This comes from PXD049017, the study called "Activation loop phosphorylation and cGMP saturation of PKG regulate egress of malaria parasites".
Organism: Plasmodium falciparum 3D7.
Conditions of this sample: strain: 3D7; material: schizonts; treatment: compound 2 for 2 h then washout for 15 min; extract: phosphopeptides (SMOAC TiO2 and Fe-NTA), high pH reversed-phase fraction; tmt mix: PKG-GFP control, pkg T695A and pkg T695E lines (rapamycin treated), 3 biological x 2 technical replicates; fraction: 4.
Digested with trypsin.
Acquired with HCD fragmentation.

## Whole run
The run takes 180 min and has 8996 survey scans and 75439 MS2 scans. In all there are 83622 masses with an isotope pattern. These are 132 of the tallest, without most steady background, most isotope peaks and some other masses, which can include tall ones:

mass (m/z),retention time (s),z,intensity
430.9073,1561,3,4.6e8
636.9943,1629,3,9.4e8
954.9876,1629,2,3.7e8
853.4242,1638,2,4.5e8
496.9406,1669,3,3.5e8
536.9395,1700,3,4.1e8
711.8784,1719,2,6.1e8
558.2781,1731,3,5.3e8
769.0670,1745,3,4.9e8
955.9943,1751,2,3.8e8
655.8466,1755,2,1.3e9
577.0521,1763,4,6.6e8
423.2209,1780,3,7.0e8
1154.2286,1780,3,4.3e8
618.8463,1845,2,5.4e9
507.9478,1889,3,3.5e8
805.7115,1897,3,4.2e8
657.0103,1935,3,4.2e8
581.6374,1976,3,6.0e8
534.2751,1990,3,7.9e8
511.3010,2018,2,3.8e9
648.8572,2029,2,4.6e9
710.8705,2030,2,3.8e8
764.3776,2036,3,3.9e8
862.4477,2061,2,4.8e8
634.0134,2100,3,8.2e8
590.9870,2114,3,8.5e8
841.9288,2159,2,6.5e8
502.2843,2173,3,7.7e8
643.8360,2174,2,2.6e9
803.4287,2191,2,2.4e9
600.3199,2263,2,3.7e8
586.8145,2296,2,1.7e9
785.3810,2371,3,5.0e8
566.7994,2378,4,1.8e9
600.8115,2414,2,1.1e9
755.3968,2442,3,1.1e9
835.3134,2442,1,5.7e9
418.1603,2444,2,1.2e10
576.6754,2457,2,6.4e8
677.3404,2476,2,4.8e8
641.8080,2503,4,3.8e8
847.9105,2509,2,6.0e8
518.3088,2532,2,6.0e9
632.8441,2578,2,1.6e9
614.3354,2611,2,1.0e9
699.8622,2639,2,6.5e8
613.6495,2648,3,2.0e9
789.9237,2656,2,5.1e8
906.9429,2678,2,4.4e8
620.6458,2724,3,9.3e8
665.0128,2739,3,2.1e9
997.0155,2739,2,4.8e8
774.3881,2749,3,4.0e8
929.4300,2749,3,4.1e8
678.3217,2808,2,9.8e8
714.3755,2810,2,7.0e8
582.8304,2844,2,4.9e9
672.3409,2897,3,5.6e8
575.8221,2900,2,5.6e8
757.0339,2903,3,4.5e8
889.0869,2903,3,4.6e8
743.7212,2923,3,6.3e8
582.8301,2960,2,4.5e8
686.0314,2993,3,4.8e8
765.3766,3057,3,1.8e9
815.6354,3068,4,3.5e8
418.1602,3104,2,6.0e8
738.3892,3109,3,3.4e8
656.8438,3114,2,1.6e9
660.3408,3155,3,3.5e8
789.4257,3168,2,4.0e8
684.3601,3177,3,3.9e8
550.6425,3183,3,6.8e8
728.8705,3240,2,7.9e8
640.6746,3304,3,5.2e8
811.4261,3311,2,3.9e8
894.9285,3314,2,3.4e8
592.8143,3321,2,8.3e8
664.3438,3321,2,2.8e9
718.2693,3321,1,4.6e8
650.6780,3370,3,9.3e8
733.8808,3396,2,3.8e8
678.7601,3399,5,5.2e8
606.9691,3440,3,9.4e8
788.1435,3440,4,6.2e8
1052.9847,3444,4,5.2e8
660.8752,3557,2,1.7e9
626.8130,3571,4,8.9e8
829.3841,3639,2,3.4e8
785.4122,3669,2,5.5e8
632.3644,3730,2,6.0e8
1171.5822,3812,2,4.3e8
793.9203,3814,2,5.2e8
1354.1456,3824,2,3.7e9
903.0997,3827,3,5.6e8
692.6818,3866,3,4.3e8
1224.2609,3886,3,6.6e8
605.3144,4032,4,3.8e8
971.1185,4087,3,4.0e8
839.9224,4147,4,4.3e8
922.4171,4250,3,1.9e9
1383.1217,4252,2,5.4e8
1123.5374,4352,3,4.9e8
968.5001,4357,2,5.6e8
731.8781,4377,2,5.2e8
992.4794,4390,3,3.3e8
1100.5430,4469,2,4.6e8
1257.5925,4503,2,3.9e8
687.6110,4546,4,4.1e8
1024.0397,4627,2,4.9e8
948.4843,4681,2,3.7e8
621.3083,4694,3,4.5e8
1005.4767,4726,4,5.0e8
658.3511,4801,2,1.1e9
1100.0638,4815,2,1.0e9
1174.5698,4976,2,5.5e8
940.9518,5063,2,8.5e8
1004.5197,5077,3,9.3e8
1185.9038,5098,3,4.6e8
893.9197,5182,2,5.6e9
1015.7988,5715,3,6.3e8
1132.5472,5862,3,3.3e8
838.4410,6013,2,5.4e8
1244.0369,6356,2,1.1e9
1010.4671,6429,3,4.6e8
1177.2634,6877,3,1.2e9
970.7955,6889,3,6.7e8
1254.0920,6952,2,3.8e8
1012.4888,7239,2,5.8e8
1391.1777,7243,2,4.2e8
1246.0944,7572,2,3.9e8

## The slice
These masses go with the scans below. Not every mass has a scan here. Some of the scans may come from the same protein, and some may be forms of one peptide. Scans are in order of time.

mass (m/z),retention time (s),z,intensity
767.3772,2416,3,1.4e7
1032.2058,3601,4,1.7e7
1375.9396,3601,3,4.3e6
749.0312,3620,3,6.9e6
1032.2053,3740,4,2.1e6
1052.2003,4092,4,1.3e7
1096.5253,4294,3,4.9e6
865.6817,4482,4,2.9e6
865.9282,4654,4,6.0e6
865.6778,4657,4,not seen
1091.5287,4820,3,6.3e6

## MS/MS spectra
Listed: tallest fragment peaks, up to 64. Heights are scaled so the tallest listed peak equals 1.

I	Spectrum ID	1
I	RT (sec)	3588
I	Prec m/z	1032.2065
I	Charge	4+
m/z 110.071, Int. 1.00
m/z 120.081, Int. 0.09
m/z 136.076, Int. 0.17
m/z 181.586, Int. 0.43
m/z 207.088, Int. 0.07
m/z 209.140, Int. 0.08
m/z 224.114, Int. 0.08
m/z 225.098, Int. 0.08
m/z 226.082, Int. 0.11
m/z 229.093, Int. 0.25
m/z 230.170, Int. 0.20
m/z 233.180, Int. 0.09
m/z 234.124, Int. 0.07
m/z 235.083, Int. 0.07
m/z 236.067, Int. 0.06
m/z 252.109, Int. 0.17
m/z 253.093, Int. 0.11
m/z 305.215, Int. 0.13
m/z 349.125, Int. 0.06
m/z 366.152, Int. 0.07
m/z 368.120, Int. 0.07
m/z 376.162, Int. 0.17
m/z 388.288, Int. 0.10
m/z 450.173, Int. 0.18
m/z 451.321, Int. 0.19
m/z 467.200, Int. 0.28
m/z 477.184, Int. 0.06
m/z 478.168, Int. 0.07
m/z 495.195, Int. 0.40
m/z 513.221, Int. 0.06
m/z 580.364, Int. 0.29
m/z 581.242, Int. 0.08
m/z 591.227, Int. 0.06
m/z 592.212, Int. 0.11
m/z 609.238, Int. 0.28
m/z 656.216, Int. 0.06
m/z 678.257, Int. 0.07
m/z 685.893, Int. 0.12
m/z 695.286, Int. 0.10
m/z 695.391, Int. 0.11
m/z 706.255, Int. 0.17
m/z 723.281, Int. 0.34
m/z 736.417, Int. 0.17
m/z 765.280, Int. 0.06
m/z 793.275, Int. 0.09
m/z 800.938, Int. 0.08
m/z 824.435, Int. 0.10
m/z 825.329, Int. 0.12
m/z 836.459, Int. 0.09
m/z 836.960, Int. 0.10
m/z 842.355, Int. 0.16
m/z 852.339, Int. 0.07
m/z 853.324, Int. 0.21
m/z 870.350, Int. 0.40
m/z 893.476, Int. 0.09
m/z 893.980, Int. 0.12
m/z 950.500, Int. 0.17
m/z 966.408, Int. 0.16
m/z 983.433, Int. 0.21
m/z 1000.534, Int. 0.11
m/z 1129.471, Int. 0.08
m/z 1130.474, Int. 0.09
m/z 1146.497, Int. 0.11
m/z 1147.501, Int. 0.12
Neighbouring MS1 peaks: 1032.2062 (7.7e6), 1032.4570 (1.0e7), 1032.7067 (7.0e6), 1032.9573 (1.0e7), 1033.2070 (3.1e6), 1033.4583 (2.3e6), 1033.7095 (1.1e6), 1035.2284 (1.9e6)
Potential peptides:
1. (+42.01)-SNNHNNFIYC(+57.02)S(+79.97)GTEDDHVNNAETGGK(+304.21)EDEK(+304.21) (confidence 0.65)
2. (+42.01)-SNNHNNFIYC(+57.02)SGT(+79.97)EDDHVNNAETGGK(+304.21)EDEK(+304.21) (confidence 0.30)
These differ only in where the modification sits.
Source protein: Phosphoenolpyruvate carboxylase (PF3D7_1426700, Q8ILJ7)
Ions assigned (first sequence): 110.07 imm. H | 495.20 b4 | 870.35 b7 | 723.28 b6 | 580.36 y2 | 609.24 b5 | 467.20 a4 | 229.09 NN internal | 983.43 b8 | 853.32 b7-NH3 | 451.32 y1 | 736.42 y8 2+ | 252.11 NH internal | 950.50 y12 2+ | 706.26 b6-NH3 | 136.08 imm. Y | 376.16 NNF internal | 966.41 b8-NH3 | 842.36 a7 | 305.22 tag ion | 685.89 y7 2+ | 893.98 y11 2+ isotope | 1147.50 b9 isotope | 253.09 DH internal | 1146.50 b9 | 592.21 b5-NH3 | 695.39 y3 | 226.08 b2-H2O | 695.29 a6 | 824.44 y4 | 836.96 y10 2+ isotope | 120.08 imm. F | 893.48 y11 2+ | 836.46 y10 2+ | 1130.47 b9-NH3 isotope | 224.11 NH-CO internal | 225.10 DH-CO internal | 1129.47 b9-NH3 | 581.24 a5 | 800.94 y9 2+ | 478.17 b4-NH3 | 368.12 DDH internal | 366.15 NNH internal | 852.34 b7-H2O | 513.22 HNNF internal | 591.23 b5-H2O | 477.18 b4-H2O

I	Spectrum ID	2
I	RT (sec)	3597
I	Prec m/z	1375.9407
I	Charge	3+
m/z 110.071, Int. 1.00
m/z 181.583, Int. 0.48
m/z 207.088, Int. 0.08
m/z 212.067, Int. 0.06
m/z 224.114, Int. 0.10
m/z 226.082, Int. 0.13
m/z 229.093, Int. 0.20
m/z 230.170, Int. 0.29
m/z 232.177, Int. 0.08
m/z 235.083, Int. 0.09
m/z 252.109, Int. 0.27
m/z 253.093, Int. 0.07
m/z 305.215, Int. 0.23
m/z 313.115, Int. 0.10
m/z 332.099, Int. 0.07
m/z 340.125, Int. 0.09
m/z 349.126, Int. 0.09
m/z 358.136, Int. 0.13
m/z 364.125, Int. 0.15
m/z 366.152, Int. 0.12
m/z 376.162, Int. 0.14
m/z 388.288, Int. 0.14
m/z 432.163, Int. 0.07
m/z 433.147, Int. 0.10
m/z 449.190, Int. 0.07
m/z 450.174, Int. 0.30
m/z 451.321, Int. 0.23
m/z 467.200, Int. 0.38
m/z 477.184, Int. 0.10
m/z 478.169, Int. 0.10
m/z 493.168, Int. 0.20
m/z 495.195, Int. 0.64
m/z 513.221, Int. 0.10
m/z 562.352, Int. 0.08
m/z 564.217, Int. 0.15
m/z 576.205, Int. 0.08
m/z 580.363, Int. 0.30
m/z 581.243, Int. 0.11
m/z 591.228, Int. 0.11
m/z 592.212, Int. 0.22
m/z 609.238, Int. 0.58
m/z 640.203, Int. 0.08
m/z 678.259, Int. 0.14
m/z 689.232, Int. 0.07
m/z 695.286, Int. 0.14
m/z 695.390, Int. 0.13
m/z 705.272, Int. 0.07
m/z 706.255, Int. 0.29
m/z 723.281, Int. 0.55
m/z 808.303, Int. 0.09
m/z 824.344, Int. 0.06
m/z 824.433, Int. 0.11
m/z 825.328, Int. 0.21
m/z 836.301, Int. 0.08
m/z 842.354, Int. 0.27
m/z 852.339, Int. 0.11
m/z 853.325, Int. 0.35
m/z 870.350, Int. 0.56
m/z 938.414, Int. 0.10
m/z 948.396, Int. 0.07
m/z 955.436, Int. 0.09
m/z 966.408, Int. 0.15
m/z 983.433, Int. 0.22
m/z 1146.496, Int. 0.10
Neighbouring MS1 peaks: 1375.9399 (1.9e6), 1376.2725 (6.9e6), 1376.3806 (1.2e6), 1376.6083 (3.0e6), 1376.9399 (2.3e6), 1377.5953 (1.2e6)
Potential peptides:
1. (+42.01)-SNNHNNFIYC(+57.02)S(+79.97)GTEDDHVNNAETGGK(+304.21)EDEK(+304.21) (confidence 0.40)
2. (+42.01)-SNNHNNFIYC(+57.02)SGTEDDHVNNAET(+79.97)GGK(+304.21)EDEK(+304.21) (confidence 0.30)
3. (+42.01)-SNNHNNFIYC(+57.02)SGT(+79.97)EDDHVNNAETGGK(+304.21)EDEK(+304.21) (confidence 0.20)
These differ only in where the modification sits.
Source protein: Phosphoenolpyruvate carboxylase (PF3D7_1426700, Q8ILJ7)
Ions assigned (first sequence): 110.07 imm. H | 495.20 b4 | 609.24 b5 | 870.35 b7 | 723.28 b6 | 467.20 a4 | 853.33 b7-NH3 | 580.36 y2 | 706.26 b6-NH3 | 842.35 a7 | 252.11 NH internal | 451.32 y1 | 305.22 tag ion | 983.43 b8 | 592.21 b5-NH3 | 229.09 NN internal | 966.41 b8-NH3 | 376.16 NNF internal | 695.29 a6 | 695.39 y3 | 358.14 b3 | 226.08 b2-H2O | 366.15 NNH internal | 852.34 b7-H2O | 591.23 b5-H2O | 581.24 a5 | 824.43 y4 | 513.22 HNNF internal | 478.17 b4-NH3 | 477.18 b4-H2O | 1146.50 b9 | 224.11 NH-CO internal | 955.44 a8 | 340.13 b3-H2O | 562.35 y2-H2O | 705.27 b6-H2O | 253.09 DH internal

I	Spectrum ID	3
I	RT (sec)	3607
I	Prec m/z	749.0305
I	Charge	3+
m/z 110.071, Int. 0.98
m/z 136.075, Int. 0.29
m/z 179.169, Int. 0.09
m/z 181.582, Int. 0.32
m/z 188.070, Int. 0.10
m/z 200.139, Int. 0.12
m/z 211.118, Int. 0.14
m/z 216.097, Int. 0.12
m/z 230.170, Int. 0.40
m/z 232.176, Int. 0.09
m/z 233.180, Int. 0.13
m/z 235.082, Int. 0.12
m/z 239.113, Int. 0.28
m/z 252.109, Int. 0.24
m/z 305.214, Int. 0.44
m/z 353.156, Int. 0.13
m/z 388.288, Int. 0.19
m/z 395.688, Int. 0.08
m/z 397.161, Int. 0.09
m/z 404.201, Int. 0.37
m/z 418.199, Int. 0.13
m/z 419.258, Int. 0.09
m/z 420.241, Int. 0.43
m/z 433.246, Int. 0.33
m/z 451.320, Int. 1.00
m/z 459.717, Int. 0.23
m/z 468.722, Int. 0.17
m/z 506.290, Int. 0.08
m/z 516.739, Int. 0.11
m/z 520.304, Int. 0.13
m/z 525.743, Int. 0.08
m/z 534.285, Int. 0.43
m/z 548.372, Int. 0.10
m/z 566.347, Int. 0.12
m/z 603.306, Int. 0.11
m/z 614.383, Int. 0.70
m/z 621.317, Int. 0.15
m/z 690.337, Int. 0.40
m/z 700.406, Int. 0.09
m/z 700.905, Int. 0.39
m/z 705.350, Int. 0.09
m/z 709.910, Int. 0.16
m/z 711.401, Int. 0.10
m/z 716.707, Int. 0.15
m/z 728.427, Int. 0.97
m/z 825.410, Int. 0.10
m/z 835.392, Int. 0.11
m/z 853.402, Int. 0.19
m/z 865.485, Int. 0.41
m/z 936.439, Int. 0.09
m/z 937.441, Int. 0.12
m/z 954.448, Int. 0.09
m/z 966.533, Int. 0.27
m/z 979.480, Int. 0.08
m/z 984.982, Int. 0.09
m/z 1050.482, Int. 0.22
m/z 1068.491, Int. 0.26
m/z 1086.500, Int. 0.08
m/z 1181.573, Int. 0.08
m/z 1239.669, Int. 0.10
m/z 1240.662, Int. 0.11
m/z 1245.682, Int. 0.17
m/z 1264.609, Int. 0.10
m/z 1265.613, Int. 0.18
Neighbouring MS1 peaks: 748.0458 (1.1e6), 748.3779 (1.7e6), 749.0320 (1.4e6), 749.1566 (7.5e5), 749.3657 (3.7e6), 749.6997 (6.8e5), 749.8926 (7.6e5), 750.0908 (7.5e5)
Potential peptides:
1. (+304.21)-DNSS(+79.97)YTNITHNYK(+304.21) (confidence 0.85)
2. (+304.21)-DNSSYT(+79.97)NITHNYK(+304.21) (confidence 0.10)
These differ only in where the modification sits.
Source protein: Phosphoenolpyruvate carboxylase (PF3D7_1426700, Q8ILJ7)
Ions assigned (first sequence): 451.32 y1 | 110.07 imm. H | 728.43 y3 | 614.38 y2 | 305.21 tag ion | 420.24 b1 | 534.29 b2 | 865.49 y4 | 690.34 b4-H3PO4 | 433.25 y4 2+ | 136.08 imm. Y | 239.11 TH internal | 966.53 y5 | 1068.49 b7-H3PO4 | 252.11 HN internal | 853.40 b5-H3PO4 | 621.32 b3 | 211.12 TH-CO internal | 353.16 THN internal | 216.10 TN internal | 603.31 b3-H2O | 711.40 y3-NH3 | 954.45 b6-H3PO4 | 1181.57 b8-H3PO4 | 506.29 a2

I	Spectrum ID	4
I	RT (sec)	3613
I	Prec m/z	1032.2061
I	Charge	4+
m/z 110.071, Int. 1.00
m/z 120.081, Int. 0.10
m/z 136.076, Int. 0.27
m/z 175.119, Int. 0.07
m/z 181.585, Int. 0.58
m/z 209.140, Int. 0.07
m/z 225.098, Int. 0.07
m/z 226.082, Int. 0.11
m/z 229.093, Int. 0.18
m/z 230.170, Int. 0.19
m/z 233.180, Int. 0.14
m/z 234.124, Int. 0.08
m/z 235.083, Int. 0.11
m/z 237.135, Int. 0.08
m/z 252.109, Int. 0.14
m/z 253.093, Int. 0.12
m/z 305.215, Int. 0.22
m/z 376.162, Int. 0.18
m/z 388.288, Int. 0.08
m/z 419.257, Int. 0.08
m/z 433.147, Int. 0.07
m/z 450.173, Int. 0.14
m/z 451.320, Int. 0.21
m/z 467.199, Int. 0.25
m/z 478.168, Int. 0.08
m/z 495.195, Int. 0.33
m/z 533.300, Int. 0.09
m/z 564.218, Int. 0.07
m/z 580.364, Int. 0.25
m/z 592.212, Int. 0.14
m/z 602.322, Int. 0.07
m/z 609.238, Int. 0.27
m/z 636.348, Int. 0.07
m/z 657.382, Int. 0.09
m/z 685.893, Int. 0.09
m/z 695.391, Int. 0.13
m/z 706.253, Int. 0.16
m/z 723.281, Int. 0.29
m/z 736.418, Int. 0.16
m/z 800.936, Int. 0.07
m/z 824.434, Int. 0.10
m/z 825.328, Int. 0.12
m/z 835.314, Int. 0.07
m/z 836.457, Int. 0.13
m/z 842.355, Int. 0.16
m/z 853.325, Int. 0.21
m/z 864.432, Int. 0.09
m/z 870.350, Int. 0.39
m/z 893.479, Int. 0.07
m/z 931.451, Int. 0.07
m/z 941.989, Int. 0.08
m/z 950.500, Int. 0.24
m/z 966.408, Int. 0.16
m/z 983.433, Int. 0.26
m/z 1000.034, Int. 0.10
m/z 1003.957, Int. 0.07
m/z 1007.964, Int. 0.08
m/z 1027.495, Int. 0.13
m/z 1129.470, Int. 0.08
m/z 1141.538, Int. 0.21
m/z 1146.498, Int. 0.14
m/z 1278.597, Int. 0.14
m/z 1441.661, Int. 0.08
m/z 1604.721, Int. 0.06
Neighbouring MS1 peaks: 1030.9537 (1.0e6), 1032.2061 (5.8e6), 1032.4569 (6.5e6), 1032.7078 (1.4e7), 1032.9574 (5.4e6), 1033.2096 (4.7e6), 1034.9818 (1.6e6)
Potential peptides:
1. (+42.01)-SNNHNNFIYC(+57.02)S(+79.97)GTEDDHVNNAETGGK(+304.21)EDEK(+304.21) (confidence 0.60)
2. (+42.01)-SNNHNNFIYC(+57.02)SGT(+79.97)EDDHVNNAETGGK(+304.21)EDEK(+304.21) (confidence 0.35)
These differ only in where the modification sits.
Source protein: Phosphoenolpyruvate carboxylase (PF3D7_1426700, Q8ILJ7)
Ions assigned (first sequence): 110.07 imm. H | 870.35 b7 | 495.20 b4 | 723.28 b6 | 136.08 imm. Y | 609.24 b5 | 983.43 b8 | 580.36 y2 | 467.20 a4 | 950.50 y12 2+ | 305.22 tag ion | 451.32 y1 | 853.33 b7-NH3 | 376.16 NNF internal | 229.09 NN internal | 736.42 y8 2+ | 966.41 b8-NH3 | 842.36 a7 | 706.25 b6-NH3 | 592.21 b5-NH3 | 252.11 NH internal | 1146.50 b9 | 695.39 y3 | 836.46 y10 2+ | 253.09 DH internal | 226.08 b2-H2O | 1000.03 y13 2+ | 824.43 y4 | 120.08 imm. F | 685.89 y7 2+ | 657.38 y6 2+ | 478.17 b4-NH3 | 1441.66 y21-H3PO4 2+ | 237.14 HV internal | 1129.47 b9-NH3 | 941.99 y12-NH3 2+ | 209.14 HV-CO internal | 800.94 y9 2+ | 225.10 DH-CO internal | 893.48 y11 2+

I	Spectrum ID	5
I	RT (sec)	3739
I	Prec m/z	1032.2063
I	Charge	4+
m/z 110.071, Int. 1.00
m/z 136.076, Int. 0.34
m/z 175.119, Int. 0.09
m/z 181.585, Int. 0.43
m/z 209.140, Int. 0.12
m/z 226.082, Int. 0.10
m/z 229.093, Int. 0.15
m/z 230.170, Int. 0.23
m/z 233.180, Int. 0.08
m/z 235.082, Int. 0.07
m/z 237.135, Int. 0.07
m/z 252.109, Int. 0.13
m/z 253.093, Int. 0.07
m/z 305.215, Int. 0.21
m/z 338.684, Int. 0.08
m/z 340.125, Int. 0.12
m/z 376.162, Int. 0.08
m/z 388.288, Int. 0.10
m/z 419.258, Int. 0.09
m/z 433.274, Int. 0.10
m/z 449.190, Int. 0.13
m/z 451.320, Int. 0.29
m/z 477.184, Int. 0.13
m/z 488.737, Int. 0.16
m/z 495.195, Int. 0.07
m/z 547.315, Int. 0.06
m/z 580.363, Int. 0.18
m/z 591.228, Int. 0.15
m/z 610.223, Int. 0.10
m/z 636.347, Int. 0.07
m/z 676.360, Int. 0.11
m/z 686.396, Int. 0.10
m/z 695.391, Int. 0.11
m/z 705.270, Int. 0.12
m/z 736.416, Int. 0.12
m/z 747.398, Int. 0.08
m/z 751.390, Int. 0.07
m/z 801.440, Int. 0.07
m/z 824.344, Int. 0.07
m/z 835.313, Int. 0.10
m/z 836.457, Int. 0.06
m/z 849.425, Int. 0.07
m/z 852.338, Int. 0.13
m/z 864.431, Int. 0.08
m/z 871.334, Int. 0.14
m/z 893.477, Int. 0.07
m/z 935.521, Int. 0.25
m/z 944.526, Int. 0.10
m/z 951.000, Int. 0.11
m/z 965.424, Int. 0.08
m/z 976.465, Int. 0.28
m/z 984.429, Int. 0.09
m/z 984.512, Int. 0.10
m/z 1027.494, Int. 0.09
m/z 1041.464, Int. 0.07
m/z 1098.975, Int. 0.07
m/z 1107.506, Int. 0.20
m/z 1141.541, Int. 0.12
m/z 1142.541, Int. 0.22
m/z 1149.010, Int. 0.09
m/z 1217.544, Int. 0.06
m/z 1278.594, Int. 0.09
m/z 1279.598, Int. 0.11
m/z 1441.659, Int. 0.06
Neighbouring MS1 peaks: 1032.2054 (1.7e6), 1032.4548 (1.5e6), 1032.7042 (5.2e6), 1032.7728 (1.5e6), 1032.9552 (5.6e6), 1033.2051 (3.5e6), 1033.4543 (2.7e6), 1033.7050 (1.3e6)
Potential peptides:
1. (+42.01)-S(+79.97)NNHNNFIYC(+57.02)SGTEDDHVNNAETGGK(+304.21)EDEK(+304.21) (confidence 0.90)
Source protein: Phosphoenolpyruvate carboxylase (PF3D7_1426700, Q8ILJ7)
Ions assigned: 110.07 imm. H | 136.08 imm. Y | 451.32 y1 | 305.22 tag ion | 580.36 y2 | 591.23 b5-H3PO4 | 852.34 b7-H3PO4 | 477.18 b4-H3PO4 | 736.42 y8 2+ | 705.27 b6-H3PO4 | 340.13 b3-H3PO4 | 695.39 y3 | 226.08 b2-H3PO4 | 376.16 NNF internal | 965.42 b8-H3PO4 | 893.48 y11 2+ | 836.46 y10 2+

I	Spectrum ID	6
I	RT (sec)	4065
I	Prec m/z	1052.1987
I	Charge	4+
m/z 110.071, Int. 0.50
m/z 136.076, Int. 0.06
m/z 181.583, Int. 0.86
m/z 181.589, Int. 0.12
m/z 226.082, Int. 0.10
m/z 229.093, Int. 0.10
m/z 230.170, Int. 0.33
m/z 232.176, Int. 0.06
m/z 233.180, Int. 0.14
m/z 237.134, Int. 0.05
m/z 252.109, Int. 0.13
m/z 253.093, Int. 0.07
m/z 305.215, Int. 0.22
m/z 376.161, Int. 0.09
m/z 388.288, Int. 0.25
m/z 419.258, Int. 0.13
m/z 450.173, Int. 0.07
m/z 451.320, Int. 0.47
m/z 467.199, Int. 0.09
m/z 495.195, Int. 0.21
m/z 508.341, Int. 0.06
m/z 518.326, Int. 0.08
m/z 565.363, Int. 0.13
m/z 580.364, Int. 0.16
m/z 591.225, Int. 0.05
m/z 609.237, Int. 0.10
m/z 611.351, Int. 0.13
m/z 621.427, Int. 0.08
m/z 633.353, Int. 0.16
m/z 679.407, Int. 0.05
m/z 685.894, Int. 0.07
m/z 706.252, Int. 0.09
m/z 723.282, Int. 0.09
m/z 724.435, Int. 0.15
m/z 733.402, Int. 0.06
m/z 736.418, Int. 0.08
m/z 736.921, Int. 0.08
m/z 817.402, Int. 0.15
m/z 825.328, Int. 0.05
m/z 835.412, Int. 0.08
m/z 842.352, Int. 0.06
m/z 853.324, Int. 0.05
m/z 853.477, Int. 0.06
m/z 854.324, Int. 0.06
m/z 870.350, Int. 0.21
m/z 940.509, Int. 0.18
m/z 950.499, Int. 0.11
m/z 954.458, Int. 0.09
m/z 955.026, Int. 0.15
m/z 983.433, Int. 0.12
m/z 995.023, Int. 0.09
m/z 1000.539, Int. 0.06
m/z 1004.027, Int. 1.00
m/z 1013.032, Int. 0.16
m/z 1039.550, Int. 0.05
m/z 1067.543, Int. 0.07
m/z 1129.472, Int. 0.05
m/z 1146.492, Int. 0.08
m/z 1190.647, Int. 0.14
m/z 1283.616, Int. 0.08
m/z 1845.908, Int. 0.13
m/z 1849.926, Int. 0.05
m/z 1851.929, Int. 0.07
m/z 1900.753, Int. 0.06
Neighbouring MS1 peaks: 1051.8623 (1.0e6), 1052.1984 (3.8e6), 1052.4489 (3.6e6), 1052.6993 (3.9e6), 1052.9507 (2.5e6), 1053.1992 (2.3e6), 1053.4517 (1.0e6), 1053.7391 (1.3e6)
Against scan 5, this peptide measures about 79.97 Da heavier. The peaks in common include that scan's y1, y2 and y8 2+.
Potential peptides:
1. (+42.01)-SNNHNNFIYC(+57.02)S(+79.97)GT(+79.97)EDDHVNNAETGGK(+304.21)EDEK(+304.21) (confidence 0.85)
Source protein: Phosphoenolpyruvate carboxylase (PF3D7_1426700, Q8ILJ7)
Ions assigned: 110.07 imm. H | 451.32 y1 | 305.22 tag ion | 870.35 b7 | 495.20 b4 | 580.36 y2 | 983.43 b8 | 950.50 y12 2+ | 609.24 b5 | 226.08 b2-H2O | 467.20 a4 | 723.28 b6 | 376.16 NNF internal | 706.25 b6-NH3 | 736.92 y8 2+ isotope | 736.42 y8 2+ | 1146.49 b9 | 685.89 y7 2+ | 842.35 a7 | 136.08 imm. Y | 853.32 b7-NH3 | 1129.47 b9-NH3 | 591.23 b5-H2O

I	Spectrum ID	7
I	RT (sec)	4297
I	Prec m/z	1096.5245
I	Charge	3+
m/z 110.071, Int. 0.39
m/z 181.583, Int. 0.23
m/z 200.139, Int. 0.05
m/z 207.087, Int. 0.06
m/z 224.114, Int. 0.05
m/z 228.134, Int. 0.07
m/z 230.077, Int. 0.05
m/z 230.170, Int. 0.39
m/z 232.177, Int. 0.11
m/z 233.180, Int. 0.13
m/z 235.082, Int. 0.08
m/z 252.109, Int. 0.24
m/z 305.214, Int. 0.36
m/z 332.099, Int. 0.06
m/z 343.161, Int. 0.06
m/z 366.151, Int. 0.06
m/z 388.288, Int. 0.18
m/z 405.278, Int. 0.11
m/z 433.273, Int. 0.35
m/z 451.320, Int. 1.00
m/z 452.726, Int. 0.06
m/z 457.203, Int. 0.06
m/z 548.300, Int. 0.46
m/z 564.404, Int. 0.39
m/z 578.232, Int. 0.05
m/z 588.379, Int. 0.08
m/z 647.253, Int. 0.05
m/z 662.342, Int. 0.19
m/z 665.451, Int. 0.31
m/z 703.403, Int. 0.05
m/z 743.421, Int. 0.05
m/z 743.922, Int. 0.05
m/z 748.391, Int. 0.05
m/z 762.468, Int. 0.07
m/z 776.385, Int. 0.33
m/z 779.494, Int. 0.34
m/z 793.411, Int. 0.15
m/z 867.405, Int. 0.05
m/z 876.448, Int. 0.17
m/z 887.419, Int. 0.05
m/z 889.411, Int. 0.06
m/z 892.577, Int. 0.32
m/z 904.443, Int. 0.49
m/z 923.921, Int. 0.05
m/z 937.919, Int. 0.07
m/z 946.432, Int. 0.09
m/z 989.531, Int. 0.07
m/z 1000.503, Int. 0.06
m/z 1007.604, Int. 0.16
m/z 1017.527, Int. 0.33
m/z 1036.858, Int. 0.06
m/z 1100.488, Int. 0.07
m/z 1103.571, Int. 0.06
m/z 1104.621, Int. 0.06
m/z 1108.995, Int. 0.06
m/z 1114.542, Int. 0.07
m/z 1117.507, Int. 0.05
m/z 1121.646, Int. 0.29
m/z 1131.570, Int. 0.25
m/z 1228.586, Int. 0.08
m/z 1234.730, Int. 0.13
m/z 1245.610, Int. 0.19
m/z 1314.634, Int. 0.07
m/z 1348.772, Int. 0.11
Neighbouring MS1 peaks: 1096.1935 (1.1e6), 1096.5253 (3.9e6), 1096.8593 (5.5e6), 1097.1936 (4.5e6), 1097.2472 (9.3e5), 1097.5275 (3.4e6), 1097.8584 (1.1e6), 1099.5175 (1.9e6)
Potential peptides:
1. (+304.21)-QDNNQLNNS(+79.97)M(+15.99)ENHNINDLNTLK(+304.21) (confidence 0.99)
Source protein: Phosphoenolpyruvate carboxylase (PF3D7_1426700, Q8ILJ7)
Ions assigned: 451.32 y1 | 904.44 b5 | 548.30 b2 | 564.40 y2 | 110.07 imm. H | 305.21 tag ion | 433.27 b1 | 779.49 y4 | 776.39 b4 | 1017.53 b6 | 892.58 y5 | 665.45 y3 | 1121.65 y7 | 1131.57 b7 | 252.11 NH internal | 662.34 b3 | 1245.61 b8 | 876.45 a5 | 1007.60 y6 | 1234.73 y8 | 405.28 a1 | 1348.77 y9 | 1228.59 b8-NH3 | 1114.54 b7-NH3 | 762.47 y4-NH3 | 989.53 a6 | 1314.63 b9-H3PO4 | 228.13 LN internal | 457.20 NIND internal | 343.16 IND internal | 1000.50 b6-NH3 | 1103.57 a7 | 1104.62 y7-NH3 | 366.15 NHN internal | 743.92 y10 2+ isotope | 230.08 DN internal | 200.14 LN-CO internal | 887.42 b5-NH3 | 743.42 y10 2+ | 748.39 a4 | 224.11 NH-CO internal

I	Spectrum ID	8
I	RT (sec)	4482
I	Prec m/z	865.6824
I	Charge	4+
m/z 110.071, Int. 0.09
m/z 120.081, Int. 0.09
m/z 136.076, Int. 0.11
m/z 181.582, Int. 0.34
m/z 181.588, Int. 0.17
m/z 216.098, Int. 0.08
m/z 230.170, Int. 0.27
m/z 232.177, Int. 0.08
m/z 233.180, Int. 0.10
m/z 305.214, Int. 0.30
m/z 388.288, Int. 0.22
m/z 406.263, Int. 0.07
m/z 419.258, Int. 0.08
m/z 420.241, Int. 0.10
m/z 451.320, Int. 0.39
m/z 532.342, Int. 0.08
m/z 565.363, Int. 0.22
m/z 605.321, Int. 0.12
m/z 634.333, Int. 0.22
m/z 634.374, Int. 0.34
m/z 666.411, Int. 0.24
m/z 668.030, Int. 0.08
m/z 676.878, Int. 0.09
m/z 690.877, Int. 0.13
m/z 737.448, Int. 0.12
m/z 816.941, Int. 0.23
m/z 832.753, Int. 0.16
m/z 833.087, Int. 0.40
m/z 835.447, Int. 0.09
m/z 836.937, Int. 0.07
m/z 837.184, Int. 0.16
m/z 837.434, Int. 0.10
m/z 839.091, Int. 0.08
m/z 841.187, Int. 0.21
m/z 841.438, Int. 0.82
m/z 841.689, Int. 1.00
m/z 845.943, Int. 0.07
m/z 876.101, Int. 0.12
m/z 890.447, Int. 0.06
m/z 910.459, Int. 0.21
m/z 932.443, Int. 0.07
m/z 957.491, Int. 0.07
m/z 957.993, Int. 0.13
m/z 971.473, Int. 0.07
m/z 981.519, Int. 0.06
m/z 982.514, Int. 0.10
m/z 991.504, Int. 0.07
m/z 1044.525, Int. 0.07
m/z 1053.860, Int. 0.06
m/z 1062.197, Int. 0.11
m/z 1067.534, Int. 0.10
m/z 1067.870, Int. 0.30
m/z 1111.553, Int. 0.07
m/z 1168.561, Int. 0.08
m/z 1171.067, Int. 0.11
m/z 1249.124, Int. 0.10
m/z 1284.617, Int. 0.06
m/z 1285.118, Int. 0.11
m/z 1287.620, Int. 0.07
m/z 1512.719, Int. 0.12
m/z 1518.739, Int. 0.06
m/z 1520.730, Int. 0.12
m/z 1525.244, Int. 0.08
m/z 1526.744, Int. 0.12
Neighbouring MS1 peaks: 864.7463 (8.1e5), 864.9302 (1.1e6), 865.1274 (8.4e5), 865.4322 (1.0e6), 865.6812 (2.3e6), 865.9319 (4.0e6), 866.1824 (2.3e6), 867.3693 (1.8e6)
Potential peptides:
1. (+304.21)-TIDSNFERIPSRNNVS(+79.97)TYDEATNK(+304.21) (confidence 0.45)
2. (+304.21)-TIDSNFERIPS(+79.97)RNNVSTYDEATNK(+304.21) (confidence 0.30)
3. (+304.21)-TIDSNFERIPSRNNVST(+79.97)YDEATNK(+304.21) (confidence 0.15)
These differ only in where the modification sits.
Source protein: Phosphoenolpyruvate carboxylase (PF3D7_1426700, Q8ILJ7)
Ions assigned (first sequence): 841.69 precursor-H3PO4 4+ 2nd isotope | 841.44 precursor-H3PO4 4+ isotope | 451.32 y1 | 634.37 b3 | 305.21 tag ion | 666.41 y3 | 634.33 b8 2+ | 565.36 y2 | 841.19 precursor-H3PO4 4+ | 690.88 b9 2+ | 737.45 y4 | 136.08 imm. Y | 982.51 b6 | 835.45 b5 | 120.08 imm. F | 991.50 y15-H3PO4 2+ | 406.26 b1 | 1111.55 b7 | 981.52 y6

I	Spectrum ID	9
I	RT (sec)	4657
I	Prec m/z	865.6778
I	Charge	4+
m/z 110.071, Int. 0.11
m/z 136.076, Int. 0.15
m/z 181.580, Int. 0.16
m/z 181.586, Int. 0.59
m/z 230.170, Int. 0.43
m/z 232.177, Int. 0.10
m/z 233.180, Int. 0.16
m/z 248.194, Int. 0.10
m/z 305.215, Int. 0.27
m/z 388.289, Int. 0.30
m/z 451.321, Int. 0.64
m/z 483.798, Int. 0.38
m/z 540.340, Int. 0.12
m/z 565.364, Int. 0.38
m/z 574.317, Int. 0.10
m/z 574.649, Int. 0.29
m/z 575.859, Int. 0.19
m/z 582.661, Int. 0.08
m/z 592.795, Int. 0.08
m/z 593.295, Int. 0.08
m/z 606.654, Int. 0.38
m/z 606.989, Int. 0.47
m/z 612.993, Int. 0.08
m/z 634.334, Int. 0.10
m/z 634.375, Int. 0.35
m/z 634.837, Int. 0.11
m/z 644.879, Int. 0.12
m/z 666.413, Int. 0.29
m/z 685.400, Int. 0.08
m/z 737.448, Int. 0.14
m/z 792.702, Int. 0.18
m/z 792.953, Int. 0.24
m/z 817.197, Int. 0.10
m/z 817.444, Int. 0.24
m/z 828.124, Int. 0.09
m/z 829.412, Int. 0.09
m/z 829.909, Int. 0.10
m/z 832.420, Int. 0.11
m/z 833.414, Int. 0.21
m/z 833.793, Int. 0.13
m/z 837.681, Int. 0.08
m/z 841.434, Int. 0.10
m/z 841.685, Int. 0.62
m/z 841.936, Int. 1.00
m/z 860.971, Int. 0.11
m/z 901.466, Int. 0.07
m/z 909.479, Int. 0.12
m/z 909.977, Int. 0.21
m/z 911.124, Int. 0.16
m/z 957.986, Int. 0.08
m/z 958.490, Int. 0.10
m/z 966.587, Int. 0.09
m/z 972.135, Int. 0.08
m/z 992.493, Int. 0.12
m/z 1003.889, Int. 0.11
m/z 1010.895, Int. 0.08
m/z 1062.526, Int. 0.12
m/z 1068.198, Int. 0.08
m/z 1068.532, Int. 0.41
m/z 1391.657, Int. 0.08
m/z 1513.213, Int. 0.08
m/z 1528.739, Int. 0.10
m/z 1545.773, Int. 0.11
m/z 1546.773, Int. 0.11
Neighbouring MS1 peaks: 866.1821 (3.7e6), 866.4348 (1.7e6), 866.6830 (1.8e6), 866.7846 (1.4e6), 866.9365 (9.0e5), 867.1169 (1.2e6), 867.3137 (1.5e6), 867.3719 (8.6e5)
Potential peptides:
1. (+304.21)-TIDSNFERIPSRNNVSTY(+79.97)DEATNK(+304.21) (confidence 0.40)
2. (+304.21)-TIDSNFERIPSRNNVS(+79.97)TYDEATNK(+304.21) (confidence 0.25)
3. (+304.21)-TIDSNFERIPSRNNVST(+79.97)YDEATNK(+304.21) (confidence 0.10)
4. (+304.21)-TIDS(+79.97)NFERIPSRNNVSTYDEATNK(+304.21) (confidence 0.05)
These differ only in where the modification sits.
Source protein: Phosphoenolpyruvate carboxylase (PF3D7_1426700, Q8ILJ7)
Ions assigned (first sequence): 451.32 y1 | 565.36 y2 | 634.38 b3 | 666.41 y3 | 305.22 tag ion | 817.44 b5-H2O | 909.98 b13-NH3 2+ isotope | 136.08 imm. Y | 737.45 y4 | 909.48 b13-NH3 2+ | 860.97 b12 2+ | 634.84 b8 2+ isotope | 634.33 b8 2+ | 574.32 b12 3+

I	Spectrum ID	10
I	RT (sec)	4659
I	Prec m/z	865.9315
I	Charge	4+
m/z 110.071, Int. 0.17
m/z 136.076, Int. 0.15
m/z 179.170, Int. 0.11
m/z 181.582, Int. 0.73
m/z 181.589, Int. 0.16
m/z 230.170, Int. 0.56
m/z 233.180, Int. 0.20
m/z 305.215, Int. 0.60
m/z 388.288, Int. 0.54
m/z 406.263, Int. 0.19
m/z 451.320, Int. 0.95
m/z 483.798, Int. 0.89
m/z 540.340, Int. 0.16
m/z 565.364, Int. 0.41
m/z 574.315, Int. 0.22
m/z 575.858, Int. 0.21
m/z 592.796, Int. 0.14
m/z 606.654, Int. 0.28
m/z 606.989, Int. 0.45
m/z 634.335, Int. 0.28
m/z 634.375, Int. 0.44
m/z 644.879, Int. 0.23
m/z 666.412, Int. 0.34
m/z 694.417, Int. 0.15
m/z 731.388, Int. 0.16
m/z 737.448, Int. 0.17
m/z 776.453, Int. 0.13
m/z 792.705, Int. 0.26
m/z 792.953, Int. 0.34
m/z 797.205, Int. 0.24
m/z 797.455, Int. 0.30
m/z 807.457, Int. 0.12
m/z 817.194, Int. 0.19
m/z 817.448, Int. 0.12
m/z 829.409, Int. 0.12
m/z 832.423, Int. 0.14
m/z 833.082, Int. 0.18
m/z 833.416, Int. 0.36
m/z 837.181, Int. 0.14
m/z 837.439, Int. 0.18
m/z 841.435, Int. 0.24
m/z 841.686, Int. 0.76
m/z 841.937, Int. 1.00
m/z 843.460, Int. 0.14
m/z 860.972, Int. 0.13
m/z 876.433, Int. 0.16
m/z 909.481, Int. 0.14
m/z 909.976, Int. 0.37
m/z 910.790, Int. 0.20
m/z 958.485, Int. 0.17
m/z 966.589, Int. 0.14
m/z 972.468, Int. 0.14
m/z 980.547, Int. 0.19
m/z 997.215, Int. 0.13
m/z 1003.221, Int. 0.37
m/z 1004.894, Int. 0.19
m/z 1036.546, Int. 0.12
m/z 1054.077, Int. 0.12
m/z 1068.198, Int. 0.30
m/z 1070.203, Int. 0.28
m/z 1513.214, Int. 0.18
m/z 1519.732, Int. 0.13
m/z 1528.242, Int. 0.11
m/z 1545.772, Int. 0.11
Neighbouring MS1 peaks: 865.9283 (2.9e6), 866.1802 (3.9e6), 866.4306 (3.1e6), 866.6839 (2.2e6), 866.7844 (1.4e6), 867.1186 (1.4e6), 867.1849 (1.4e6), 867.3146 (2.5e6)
Potential peptides:
1. (+304.21)-TIDSNFERIPSRNNVSTY(+79.97)DEATNK(+304.21) with an M+1 precursor (confidence 0.45)
2. (+304.21)-TIDSNFERIPSRNNVS(+79.97)TYDEATNK(+304.21) with an M+1 precursor (confidence 0.25)
3. (+304.21)-TIDSNFERIPSRNNVST(+79.97)YDEATNK(+304.21) with an M+1 precursor (confidence 0.10)
These differ only in where the modification sits.
Source protein: Phosphoenolpyruvate carboxylase (PF3D7_1426700, Q8ILJ7), if the peptide is right
Ions assigned (first sequence): 451.32 y1 | 305.22 tag ion | 634.38 b3 | 565.36 y2 | 909.98 b13-NH3 2+ isotope | 666.41 y3 | 634.34 b8 2+ | 574.32 b12 3+ | 406.26 b1 | 737.45 y4 | 136.08 imm. Y | 909.48 b13-NH3 2+ | 860.97 b12 2+

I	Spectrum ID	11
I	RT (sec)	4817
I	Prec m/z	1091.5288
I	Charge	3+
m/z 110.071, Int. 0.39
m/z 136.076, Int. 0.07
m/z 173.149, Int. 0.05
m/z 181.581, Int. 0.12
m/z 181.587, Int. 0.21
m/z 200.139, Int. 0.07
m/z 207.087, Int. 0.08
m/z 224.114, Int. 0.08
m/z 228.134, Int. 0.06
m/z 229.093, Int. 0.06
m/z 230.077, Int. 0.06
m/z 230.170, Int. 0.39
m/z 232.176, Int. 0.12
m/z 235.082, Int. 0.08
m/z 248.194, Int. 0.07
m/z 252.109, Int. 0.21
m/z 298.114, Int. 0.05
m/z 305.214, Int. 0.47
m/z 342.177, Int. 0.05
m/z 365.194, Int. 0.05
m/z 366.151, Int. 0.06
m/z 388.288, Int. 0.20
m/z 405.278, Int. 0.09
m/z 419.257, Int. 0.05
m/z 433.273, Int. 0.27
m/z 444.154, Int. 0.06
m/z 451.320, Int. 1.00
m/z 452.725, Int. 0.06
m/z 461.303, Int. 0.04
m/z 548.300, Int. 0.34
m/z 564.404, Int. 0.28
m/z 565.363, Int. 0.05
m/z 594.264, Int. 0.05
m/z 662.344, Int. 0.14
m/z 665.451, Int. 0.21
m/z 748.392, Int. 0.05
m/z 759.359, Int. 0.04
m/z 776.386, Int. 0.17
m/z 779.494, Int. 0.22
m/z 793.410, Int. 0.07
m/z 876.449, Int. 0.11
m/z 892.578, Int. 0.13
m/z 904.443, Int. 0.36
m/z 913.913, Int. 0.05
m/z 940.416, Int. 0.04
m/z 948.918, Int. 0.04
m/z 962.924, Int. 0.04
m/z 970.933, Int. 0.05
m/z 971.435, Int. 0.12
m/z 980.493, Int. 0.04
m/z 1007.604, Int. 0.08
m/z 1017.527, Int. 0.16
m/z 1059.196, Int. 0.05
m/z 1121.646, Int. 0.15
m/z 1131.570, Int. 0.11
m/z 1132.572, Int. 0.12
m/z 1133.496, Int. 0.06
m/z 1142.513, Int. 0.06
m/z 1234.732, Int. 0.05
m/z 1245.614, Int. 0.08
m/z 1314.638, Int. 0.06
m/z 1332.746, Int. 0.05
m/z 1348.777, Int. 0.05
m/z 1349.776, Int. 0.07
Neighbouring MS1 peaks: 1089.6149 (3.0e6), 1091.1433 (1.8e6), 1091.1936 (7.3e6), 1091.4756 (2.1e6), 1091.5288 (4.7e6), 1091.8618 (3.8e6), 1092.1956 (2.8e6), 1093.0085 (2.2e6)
Potential peptides:
1. (+304.21)-QDNNQLNNS(+79.97)MENHNINDLNTLK(+304.21) with an M+1 precursor (confidence 0.80)
2. (+304.21)-QDNNQLNNS(+79.97)MEN(+0.98)HNINDLNTLK(+304.21) (confidence 0.15)
Either deamidation, or the instrument picked a heavier isotope.
Source protein: Phosphoenolpyruvate carboxylase (PF3D7_1426700, Q8ILJ7)
Ions assigned (first sequence): 451.32 y1 | 305.21 tag ion | 110.07 imm. H | 904.44 b5 | 548.30 b2 | 564.40 y2 | 433.27 b1 | 779.49 y4 | 665.45 y3 | 252.11 NH internal | 776.39 b4 | 1017.53 b6 | 1121.65 y7 | 662.34 b3 | 892.58 y5 | 1132.57 b7 isotope | 876.45 a5 | 1131.57 b7 | 405.28 a1 | 224.11 NH-CO internal | 1007.60 y6 | 1245.61 b8 | 1349.78 y9 isotope | 200.14 LN-CO internal | 366.15 NHN internal | 229.09 NN internal | 228.13 LN internal | 230.08 DN internal | 1314.64 b9-H3PO4 | 1234.73 y8 | 365.19 HNI internal | 342.18 LNN internal | 1348.78 y9 | 748.39 a4 | 759.36 b4-NH3

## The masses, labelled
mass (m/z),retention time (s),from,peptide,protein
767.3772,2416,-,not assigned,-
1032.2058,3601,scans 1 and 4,(+42.01)-SNNHNNFIYC(+57.02)S(+79.97)GTEDDHVNNAETGGK(+304.21)EDEK(+304.21) (site uncertain),Phosphoenolpyruvate carboxylase (Q8ILJ7)
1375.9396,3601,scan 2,(+42.01)-SNNHNNFIYC(+57.02)S(+79.97)GTEDDHVNNAETGGK(+304.21)EDEK(+304.21) (site uncertain),Phosphoenolpyruvate carboxylase (Q8ILJ7)
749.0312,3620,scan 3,(+304.21)-DNSS(+79.97)YTNITHNYK(+304.21) (site uncertain),Phosphoenolpyruvate carboxylase (Q8ILJ7)
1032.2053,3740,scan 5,(+42.01)-S(+79.97)NNHNNFIYC(+57.02)SGTEDDHVNNAETGGK(+304.21)EDEK(+304.21),Phosphoenolpyruvate carboxylase (Q8ILJ7)
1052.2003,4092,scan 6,(+42.01)-SNNHNNFIYC(+57.02)S(+79.97)GT(+79.97)EDDHVNNAETGGK(+304.21)EDEK(+304.21),Phosphoenolpyruvate carboxylase (Q8ILJ7)
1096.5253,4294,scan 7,(+304.21)-QDNNQLNNS(+79.97)M(+15.99)ENHNINDLNTLK(+304.21),Phosphoenolpyruvate carboxylase (Q8ILJ7)
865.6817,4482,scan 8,(+304.21)-TIDSNFERIPSRNNVS(+79.97)TYDEATNK(+304.21) (site uncertain),Phosphoenolpyruvate carboxylase (Q8ILJ7)
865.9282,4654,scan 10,(+304.21)-TIDSNFERIPSRNNVSTY(+79.97)DEATNK(+304.21) with an M+1 precursor (only a guess),"Phosphoenolpyruvate carboxylase (Q8ILJ7), if the peptide is right"
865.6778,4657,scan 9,(+304.21)-TIDSNFERIPSRNNVSTY(+79.97)DEATNK(+304.21) (site uncertain),Phosphoenolpyruvate carboxylase (Q8ILJ7)
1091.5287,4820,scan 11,(+304.21)-QDNNQLNNS(+79.97)MENHNINDLNTLK(+304.21) with an M+1 precursor (uncertain),Phosphoenolpyruvate carboxylase (Q8ILJ7)

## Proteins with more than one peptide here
- Scans 1, 2, 3, 4, 5, 6, 7, 8, 9 and 11: 4 peptides of Phosphoenolpyruvate carboxylase (PF3D7_1426700, Q8ILJ7). These scans cover residues 2-31, 966-978, 999-1020 and 1099-1122 of its 1148 residues. Scan 10 may belong here too.